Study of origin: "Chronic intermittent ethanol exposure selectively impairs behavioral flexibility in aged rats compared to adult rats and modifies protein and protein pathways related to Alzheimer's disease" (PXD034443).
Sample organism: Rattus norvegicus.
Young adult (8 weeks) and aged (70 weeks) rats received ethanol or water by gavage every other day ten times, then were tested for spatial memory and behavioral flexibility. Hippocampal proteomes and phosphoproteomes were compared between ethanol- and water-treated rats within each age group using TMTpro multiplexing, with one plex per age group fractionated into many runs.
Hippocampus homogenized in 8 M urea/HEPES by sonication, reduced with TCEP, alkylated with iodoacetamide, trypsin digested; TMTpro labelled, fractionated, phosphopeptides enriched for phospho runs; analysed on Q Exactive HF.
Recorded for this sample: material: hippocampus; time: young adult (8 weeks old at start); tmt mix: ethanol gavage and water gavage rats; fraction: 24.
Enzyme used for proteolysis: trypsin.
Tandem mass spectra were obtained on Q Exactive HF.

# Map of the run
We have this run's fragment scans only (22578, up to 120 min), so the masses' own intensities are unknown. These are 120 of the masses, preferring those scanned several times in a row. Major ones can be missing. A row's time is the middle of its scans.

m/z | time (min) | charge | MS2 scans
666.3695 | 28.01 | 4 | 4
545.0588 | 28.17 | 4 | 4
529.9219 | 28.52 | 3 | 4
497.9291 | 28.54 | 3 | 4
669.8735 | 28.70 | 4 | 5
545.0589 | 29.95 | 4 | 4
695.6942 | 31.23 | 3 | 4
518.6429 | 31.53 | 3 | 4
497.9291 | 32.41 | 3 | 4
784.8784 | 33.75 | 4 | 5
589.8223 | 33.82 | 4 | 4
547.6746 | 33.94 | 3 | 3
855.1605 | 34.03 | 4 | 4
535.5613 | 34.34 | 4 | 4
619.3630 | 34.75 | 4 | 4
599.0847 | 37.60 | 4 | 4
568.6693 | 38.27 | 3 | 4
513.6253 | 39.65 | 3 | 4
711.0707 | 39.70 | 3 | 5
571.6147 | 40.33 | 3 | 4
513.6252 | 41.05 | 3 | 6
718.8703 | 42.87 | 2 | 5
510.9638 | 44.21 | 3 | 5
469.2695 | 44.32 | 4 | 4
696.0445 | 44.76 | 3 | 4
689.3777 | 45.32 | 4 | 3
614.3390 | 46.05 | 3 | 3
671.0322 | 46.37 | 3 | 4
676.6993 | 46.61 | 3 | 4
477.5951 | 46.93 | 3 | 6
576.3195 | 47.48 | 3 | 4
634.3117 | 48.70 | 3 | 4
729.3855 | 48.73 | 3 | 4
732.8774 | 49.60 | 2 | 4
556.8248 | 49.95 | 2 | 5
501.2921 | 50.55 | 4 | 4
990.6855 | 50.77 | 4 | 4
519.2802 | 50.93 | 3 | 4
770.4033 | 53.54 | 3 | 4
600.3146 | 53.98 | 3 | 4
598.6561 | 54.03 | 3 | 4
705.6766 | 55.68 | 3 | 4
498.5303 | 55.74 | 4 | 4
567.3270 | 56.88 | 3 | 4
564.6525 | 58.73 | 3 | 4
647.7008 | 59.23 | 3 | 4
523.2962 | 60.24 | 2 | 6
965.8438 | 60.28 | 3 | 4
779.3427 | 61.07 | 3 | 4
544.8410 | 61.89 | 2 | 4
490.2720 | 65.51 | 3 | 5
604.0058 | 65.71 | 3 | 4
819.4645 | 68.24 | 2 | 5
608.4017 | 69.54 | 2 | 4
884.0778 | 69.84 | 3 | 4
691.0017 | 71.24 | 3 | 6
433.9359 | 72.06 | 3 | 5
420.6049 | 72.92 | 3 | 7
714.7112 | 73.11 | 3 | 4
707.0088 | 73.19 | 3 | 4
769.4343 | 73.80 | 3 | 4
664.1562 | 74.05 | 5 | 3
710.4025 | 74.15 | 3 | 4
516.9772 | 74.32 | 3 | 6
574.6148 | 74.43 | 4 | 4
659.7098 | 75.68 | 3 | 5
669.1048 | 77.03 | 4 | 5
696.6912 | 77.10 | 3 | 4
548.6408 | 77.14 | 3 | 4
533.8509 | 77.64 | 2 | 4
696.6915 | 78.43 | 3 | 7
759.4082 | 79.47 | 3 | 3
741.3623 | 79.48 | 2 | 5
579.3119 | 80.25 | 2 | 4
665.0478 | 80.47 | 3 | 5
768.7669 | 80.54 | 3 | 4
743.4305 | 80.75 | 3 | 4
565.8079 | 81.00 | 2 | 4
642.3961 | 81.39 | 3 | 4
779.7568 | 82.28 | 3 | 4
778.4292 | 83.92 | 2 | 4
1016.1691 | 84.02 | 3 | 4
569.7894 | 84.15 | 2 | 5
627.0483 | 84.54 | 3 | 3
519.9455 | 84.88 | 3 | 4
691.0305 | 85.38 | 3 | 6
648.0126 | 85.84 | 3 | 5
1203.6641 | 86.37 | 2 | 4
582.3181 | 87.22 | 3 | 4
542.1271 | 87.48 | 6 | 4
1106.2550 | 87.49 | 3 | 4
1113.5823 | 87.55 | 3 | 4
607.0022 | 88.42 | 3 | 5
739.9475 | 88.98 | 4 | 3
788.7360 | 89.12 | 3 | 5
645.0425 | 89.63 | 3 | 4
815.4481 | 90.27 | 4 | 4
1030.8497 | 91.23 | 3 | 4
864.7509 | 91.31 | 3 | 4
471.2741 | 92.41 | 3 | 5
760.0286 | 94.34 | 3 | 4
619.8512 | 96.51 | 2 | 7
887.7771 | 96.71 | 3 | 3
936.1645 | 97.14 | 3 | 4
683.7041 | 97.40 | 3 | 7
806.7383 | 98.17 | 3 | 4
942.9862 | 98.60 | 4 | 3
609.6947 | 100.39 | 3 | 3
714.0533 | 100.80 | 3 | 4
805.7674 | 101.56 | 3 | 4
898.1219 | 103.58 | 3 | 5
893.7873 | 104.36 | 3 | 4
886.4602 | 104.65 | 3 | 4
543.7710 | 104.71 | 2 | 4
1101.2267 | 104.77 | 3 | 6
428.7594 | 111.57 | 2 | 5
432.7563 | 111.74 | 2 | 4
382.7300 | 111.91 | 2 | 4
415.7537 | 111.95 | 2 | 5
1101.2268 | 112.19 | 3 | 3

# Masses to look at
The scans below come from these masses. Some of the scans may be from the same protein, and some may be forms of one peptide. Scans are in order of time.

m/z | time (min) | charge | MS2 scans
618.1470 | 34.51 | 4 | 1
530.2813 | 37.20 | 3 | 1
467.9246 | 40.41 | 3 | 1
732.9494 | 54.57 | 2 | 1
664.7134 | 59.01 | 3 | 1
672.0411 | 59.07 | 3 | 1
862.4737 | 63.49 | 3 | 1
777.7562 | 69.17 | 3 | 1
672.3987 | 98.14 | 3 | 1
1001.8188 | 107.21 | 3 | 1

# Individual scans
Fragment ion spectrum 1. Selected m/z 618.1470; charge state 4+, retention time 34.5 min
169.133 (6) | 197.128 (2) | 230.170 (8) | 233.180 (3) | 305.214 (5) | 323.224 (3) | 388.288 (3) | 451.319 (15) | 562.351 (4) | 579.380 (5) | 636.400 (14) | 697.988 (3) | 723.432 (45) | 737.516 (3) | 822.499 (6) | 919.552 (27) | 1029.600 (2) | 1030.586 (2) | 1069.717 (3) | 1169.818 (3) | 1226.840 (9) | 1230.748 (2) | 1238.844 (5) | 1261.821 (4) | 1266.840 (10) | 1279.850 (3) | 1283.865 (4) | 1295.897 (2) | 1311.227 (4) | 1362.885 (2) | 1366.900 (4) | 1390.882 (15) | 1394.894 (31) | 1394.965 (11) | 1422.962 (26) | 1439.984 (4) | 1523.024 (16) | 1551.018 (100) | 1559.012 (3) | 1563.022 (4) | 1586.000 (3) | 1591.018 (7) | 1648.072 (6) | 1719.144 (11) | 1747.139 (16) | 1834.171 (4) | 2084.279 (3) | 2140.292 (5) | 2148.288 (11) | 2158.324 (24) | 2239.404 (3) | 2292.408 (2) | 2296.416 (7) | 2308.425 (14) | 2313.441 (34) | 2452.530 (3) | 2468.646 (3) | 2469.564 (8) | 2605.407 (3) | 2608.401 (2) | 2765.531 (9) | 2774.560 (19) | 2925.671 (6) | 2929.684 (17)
Shortlist: {"[TMTpro]-K[TMTpro]K[TMTpro]GPVQPVSGQK[TMTpro]": "confident, 99%"}
Matched peaks: 451.319 y1 | 579.380 y2 | 636.400 y3 | 723.432 y4 | 822.499 y5 | 919.552 y6 | 737.516 b1 | 1169.818 b2 | 1226.840 b3 | 1422.962 b5 | 1551.018 b6 | 1648.072 b7 | 1747.139 b8 | 1834.171 b9 | 562.351 y2-NH3 | 1029.600 y7-H2O | 1030.586 y7-NH3 | 1394.965 a5 | 1523.024 a6 | 1719.144 a8 | 2469.564 precursor | 169.133 internal PV-CO | 197.128 internal PV | 305.214 tag ion

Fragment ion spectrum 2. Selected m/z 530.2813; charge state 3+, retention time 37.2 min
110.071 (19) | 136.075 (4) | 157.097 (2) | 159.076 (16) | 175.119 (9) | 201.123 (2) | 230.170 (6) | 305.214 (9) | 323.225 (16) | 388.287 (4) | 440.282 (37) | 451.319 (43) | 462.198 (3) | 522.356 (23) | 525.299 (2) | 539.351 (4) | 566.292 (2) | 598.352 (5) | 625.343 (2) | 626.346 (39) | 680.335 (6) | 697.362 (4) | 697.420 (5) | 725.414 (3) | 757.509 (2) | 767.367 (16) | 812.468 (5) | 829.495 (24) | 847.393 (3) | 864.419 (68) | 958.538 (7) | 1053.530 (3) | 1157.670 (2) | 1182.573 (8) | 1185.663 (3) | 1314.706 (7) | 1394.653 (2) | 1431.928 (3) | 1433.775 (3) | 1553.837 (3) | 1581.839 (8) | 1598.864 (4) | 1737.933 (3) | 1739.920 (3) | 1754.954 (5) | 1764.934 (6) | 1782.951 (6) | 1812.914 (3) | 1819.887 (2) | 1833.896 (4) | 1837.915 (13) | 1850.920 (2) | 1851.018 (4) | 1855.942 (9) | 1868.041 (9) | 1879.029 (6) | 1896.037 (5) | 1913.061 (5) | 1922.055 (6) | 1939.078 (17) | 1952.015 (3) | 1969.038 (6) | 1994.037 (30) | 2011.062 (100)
Shortlist: {"[TMTpro]-TGYVPSNYVER": "confident, 99%"}
Matched peaks: 175.119 y1 | 566.292 y4 | 680.335 y5 | 767.367 y6 | 864.419 y7 | 626.346 b3 | 725.414 b4 | 847.393 y7-NH3 | 598.352 a3 | 697.420 a4 | 462.198 internal PSNY | 136.075 immonium Y | 305.214 tag ion

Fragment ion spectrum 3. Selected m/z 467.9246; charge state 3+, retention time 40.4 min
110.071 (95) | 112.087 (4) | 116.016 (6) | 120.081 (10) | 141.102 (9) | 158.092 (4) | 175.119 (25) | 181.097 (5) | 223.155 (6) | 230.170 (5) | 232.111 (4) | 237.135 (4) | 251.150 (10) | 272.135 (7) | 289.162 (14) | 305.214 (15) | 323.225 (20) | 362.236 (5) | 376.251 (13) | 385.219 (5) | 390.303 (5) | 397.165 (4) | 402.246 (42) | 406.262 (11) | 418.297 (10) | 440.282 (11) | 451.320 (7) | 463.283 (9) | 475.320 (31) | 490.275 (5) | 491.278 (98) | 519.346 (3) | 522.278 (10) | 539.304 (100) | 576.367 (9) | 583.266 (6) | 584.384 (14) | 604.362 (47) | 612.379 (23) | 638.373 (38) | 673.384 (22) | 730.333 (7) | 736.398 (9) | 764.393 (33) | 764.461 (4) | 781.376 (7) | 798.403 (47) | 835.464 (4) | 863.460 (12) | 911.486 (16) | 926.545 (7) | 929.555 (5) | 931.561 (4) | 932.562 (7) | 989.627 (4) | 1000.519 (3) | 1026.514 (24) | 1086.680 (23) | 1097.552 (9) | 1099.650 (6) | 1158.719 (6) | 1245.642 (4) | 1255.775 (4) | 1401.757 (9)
Shortlist: {"[TMTpro]-ADIC[Carbamidomethyl]VHLNR": "confident, 99%"}
Matched peaks: 175.119 y1 | 289.162 y2 | 402.246 y3 | 539.304 y4 | 638.373 y5 | 798.403 y6 | 911.486 y7 | 1026.514 y8 | 376.251 b1 | 491.278 b2 | 604.362 b3 | 764.393 b4 | 863.460 b5 | 1000.519 b6 | 158.092 y1-NH3 | 272.135 y2-NH3 | 385.219 y3-NH3 | 522.278 y4-NH3 | 781.376 y6-NH3 | 463.283 a2 | 576.367 a3 | 736.398 a4 | 835.464 a5 | 1401.757 precursor | 223.155 internal HL-CO | 237.135 internal VH | 251.150 internal HL | 397.165 internal C[Carbamidomethyl]VH | 110.071 immonium H | 112.087 immonium R-NH3 | 305.214 tag ion

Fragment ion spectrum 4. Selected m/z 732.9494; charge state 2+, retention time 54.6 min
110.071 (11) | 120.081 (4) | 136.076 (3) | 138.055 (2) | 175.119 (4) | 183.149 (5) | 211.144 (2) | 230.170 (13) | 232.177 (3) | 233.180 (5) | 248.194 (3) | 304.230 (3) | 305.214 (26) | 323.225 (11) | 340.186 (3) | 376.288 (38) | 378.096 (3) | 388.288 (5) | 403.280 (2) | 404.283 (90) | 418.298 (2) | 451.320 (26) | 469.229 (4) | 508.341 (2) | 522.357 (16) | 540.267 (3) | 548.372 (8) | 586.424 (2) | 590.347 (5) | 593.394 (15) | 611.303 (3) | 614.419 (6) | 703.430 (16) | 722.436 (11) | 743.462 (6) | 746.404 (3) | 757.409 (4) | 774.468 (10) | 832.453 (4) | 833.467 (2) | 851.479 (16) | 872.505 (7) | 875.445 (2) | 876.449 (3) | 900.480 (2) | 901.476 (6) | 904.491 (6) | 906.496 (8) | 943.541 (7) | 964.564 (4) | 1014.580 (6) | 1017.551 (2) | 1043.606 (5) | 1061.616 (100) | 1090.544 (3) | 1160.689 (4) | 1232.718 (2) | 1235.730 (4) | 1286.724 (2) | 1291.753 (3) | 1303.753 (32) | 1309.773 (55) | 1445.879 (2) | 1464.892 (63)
Shortlist: {"[TMTpro]-VPIEEAAK[TMTpro]": "confident, 99%"}
Matched peaks: 451.320 y1 | 522.357 y2 | 593.394 y3 | 722.436 y4 | 851.479 y5 | 964.564 y6 | 1061.616 y7 | 404.283 b1 | 614.419 b3 | 743.462 b4 | 872.505 b5 | 943.541 b6 | 1014.580 b7 | 833.467 y5-H2O | 1043.606 y7-H2O | 376.288 a1 | 586.424 a3 | 1464.892 precursor | 183.149 internal PI-CO | 211.144 internal PI | 340.186 internal PIE | 469.229 internal PIEE | 540.267 internal PIEEA | 611.303 internal PIEEAA | 305.214 tag ion

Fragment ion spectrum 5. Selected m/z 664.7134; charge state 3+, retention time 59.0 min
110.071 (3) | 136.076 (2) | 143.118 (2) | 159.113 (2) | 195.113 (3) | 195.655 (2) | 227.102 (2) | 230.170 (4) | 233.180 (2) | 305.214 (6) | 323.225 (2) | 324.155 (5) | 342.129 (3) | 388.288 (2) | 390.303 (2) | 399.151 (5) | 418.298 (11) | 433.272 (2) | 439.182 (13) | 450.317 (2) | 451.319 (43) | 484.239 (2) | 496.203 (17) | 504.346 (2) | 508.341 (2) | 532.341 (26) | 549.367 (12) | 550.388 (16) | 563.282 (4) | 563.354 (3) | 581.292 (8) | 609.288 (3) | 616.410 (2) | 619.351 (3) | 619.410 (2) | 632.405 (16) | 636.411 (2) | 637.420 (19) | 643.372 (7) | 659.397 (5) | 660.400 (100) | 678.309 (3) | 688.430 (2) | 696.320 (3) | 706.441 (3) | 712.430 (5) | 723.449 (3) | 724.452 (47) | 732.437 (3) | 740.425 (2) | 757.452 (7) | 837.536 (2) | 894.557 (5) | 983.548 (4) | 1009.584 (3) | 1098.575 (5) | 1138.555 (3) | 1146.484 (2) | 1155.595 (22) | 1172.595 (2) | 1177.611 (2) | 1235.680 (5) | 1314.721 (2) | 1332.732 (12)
Shortlist: {"[TMTpro]-LNQPPEDGISSVK[TMTpro]": "confident, 99%"}
Matched peaks: 451.319 y1 | 550.388 y2 | 637.420 y3 | 724.452 y4 | 837.536 y5 | 894.557 y6 | 1009.584 y7 | 1235.680 y9 | 1332.732 y10 | 418.298 b1 | 532.341 b2 | 660.400 b3 | 757.452 b4 | 983.548 b6 | 1098.575 b7 | 1155.595 b8 | 619.410 y3-H2O | 706.441 y4-H2O | 1314.721 y10-H2O | 643.372 b3-NH3 | 740.425 b4-NH3 | 390.303 a1 | 504.346 a2 | 632.405 a3 | 195.113 internal PP | 227.102 internal PE | 324.155 internal PPE | 342.129 internal PED | 399.151 internal PEDG | 439.182 internal PPED | 496.203 internal PPEDG | 609.288 internal PPEDGI | 305.214 tag ion

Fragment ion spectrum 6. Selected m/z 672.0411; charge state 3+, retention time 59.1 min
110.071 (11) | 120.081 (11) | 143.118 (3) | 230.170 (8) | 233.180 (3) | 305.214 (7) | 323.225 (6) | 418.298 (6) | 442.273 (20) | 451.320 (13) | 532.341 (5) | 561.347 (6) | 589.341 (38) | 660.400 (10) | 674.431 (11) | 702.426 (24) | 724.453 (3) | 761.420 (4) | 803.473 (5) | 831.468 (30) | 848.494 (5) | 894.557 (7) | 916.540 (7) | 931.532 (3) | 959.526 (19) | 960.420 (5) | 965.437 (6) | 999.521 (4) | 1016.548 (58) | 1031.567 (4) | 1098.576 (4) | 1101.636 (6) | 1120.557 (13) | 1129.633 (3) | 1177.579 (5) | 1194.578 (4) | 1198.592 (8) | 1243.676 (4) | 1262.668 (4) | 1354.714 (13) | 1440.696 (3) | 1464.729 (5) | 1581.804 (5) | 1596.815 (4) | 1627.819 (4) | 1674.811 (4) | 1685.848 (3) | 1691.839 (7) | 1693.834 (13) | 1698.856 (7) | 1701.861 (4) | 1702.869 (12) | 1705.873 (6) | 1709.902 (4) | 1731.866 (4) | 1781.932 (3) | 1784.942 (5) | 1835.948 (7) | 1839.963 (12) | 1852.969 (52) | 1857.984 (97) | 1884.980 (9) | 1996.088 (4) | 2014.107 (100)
Shortlist: {"[TMTpro]-LNQPPEDGISSVK[TMTpro], carrying a sodium ion in place of a proton (+21.982 Da) at an undetermined site": "possible, 40%", "something else": "possible, 60%"}
Matched peaks: 451.320 y1 | 724.453 y4 | 894.557 y6 | 1031.567 y7 | 1354.714 y10 | 1596.815 y12 | 418.298 b1 | 532.341 b2 | 660.400 b3 | 1120.557 b7 | 1177.579 b8 | 1464.729 b11 | 2014.107 precursor | 305.214 tag ion

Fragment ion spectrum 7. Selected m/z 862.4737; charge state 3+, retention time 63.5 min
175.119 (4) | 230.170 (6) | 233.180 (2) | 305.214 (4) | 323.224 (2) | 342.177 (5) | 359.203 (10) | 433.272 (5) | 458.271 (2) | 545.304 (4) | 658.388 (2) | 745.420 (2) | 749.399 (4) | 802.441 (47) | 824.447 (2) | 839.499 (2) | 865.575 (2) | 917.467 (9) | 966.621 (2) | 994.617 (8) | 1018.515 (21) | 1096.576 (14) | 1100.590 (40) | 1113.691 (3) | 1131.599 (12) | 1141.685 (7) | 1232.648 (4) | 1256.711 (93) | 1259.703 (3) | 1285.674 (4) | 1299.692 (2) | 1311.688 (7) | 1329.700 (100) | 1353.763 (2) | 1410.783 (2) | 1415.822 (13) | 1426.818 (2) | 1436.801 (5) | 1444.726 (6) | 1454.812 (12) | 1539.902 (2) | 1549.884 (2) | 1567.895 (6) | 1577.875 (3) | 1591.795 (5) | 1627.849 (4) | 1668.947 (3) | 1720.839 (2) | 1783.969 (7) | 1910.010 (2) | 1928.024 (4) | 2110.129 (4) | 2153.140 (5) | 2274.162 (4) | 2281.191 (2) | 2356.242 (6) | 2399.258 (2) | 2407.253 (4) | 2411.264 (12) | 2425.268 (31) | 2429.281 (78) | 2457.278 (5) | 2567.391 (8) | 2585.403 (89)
Shortlist: {"[TMTpro]-QK[TMTpro]EFDPTITDGSLSVPSR": "confident, 99%"}
Matched peaks: 175.119 y1 | 359.203 y3 | 458.271 y4 | 545.304 y5 | 658.388 y6 | 745.420 y7 | 802.441 y8 | 917.467 y9 | 1018.515 y10 | 1131.599 y11 | 1232.648 y12 | 1329.700 y13 | 1444.726 y14 | 1591.795 y15 | 1720.839 y16 | 2153.140 y17 | 433.272 b1 | 865.575 b2 | 994.617 b3 | 1141.685 b4 | 1256.711 b5 | 1353.763 b6 | 1454.812 b7 | 1567.895 b8 | 1668.947 b9 | 1783.969 b10 | 1928.024 b12 | 342.177 y3-NH3 | 1311.688 y13-H2O | 1436.801 b7-H2O | 1549.884 b8-H2O | 1910.010 b12-H2O | 2110.129 b14-H2O | 966.621 a3 | 1113.691 a4 | 1426.818 a7 | 1539.902 a8 | 2585.403 precursor | 824.447 internal K[TMTpro]EFD | 305.214 tag ion

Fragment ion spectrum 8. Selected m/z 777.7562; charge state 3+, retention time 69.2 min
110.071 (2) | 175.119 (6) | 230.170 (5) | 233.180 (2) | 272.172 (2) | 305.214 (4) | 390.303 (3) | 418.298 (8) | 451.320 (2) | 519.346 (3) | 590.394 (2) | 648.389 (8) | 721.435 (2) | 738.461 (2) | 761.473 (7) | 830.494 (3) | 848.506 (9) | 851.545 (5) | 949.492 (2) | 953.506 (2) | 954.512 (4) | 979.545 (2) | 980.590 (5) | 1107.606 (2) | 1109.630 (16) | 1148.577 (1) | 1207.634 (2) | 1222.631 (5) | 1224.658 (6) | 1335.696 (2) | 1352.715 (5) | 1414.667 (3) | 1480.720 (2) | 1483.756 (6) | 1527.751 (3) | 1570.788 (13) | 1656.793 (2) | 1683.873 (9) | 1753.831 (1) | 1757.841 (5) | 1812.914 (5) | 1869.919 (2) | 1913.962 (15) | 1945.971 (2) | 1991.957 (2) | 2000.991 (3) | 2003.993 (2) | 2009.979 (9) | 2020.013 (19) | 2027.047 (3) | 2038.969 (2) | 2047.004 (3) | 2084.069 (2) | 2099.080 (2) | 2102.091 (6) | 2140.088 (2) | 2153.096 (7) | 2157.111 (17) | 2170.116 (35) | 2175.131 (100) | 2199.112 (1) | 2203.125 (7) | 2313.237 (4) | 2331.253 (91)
Shortlist: {"[TMTpro]-LTELSMQDEELMK[TMTpro]R": "confident, 99%"}
Matched peaks: 175.119 y1 | 738.461 y3 | 851.545 y4 | 980.590 y5 | 1109.630 y6 | 1224.658 y7 | 1352.715 y8 | 1483.756 y9 | 1570.788 y10 | 1683.873 y11 | 1812.914 y12 | 1913.962 y13 | 418.298 b1 | 519.346 b2 | 648.389 b3 | 761.473 b4 | 848.506 b5 | 979.545 b6 | 1107.606 b7 | 1222.631 b8 | 1480.720 b10 | 590.394 y2-NH3 | 721.435 y3-NH3 | 1207.634 y7-NH3 | 1335.696 y8-NH3 | 830.494 b5-H2O | 390.303 a1 | 2331.253 precursor | 305.214 tag ion

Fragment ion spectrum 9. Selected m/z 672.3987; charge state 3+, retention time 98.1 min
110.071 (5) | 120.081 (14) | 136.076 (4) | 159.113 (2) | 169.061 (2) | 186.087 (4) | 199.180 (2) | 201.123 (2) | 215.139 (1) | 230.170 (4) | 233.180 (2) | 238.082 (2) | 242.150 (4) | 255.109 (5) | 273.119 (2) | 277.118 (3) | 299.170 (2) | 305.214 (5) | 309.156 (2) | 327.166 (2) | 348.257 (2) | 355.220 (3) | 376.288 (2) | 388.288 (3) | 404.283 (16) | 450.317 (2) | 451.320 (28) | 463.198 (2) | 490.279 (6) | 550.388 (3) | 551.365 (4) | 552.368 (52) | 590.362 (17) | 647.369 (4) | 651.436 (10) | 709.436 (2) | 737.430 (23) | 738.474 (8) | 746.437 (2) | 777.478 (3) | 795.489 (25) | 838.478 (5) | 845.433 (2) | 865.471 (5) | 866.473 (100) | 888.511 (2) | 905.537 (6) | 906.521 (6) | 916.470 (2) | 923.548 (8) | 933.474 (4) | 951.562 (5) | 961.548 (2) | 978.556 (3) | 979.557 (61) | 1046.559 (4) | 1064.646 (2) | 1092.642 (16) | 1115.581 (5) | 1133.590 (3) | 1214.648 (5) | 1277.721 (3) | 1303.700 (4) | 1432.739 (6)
Shortlist: {"[TMTpro]-VWFELIQGSVTK[TMTpro]": "confident, 99%"}
Matched peaks: 451.320 y1 | 552.368 y2 | 651.436 y3 | 738.474 y4 | 795.489 y5 | 923.548 y6 | 404.283 b1 | 590.362 b2 | 737.430 b3 | 866.473 b4 | 979.557 b5 | 1092.642 b6 | 1277.721 b8 | 777.478 y5-H2O | 905.537 y6-H2O | 906.521 y6-NH3 | 961.548 b5-H2O | 376.288 a1 | 709.436 a3 | 838.478 a4 | 951.562 a5 | 1064.646 a6 | 186.087 internal QG | 201.123 internal VT | 242.150 internal IQ | 255.109 internal QGS-H2O | 273.119 internal QGS | 277.118 internal FE | 299.170 internal IQG | 463.198 internal WFE | 120.081 immonium F | 305.214 tag ion

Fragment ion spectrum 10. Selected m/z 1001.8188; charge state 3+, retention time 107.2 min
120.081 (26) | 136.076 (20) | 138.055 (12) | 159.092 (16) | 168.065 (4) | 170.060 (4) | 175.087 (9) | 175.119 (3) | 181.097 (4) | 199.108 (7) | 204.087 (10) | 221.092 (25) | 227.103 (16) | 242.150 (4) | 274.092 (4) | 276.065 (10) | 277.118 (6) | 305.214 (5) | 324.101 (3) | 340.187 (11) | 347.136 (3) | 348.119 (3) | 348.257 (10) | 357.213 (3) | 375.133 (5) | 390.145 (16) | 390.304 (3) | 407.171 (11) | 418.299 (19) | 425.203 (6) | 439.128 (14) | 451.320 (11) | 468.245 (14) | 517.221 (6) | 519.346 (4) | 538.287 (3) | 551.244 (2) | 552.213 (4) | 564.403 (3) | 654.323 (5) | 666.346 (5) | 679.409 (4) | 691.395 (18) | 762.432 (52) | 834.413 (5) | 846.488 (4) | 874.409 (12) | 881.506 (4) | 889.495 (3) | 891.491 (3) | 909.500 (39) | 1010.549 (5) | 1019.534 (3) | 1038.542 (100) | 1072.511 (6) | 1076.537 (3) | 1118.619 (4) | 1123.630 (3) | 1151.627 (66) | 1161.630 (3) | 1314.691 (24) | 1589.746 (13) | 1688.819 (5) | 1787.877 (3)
Shortlist: unassigned

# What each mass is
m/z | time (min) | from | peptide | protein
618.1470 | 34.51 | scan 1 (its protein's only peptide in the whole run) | [TMTpro]-K[TMTpro]K[TMTpro]GPVQPVSGQK[TMTpro] | Tpgs2 (rests on one peptide)
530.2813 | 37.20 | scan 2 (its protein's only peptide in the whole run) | [TMTpro]-TGYVPSNYVER | Nck2 (rests on one peptide)
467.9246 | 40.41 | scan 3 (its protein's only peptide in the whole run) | [TMTpro]-ADIC[Carbamidomethyl]VHLNR | Kcnh1 (or a close relative) (rests on one peptide)
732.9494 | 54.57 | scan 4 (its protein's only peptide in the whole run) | [TMTpro]-VPIEEAAK[TMTpro] | Trim21 (rests on one peptide)
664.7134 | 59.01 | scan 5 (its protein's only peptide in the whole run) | [TMTpro]-LNQPPEDGISSVK[TMTpro] | Aa2-050 (Q7TP72) (rests on one peptide)
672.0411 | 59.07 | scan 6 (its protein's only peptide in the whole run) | [TMTpro]-LNQPPEDGISSVK[TMTpro] with a sodium ion in place of a proton (+21.982 Da); the site is not settled (only a guess) | Aa2-050 (Q7TP72), if the peptide is right (rests on one peptide)
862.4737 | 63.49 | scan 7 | [TMTpro]-QK[TMTpro]EFDPTITDGSLSVPSR | Cald1
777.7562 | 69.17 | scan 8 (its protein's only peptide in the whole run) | [TMTpro]-LTELSMQDEELMK[TMTpro]R | Timm10 (rests on one peptide)
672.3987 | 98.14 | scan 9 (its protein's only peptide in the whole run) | [TMTpro]-VWFELIQGSVTK[TMTpro] | Mmrn2 (rests on one peptide)
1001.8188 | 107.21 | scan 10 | not assigned | -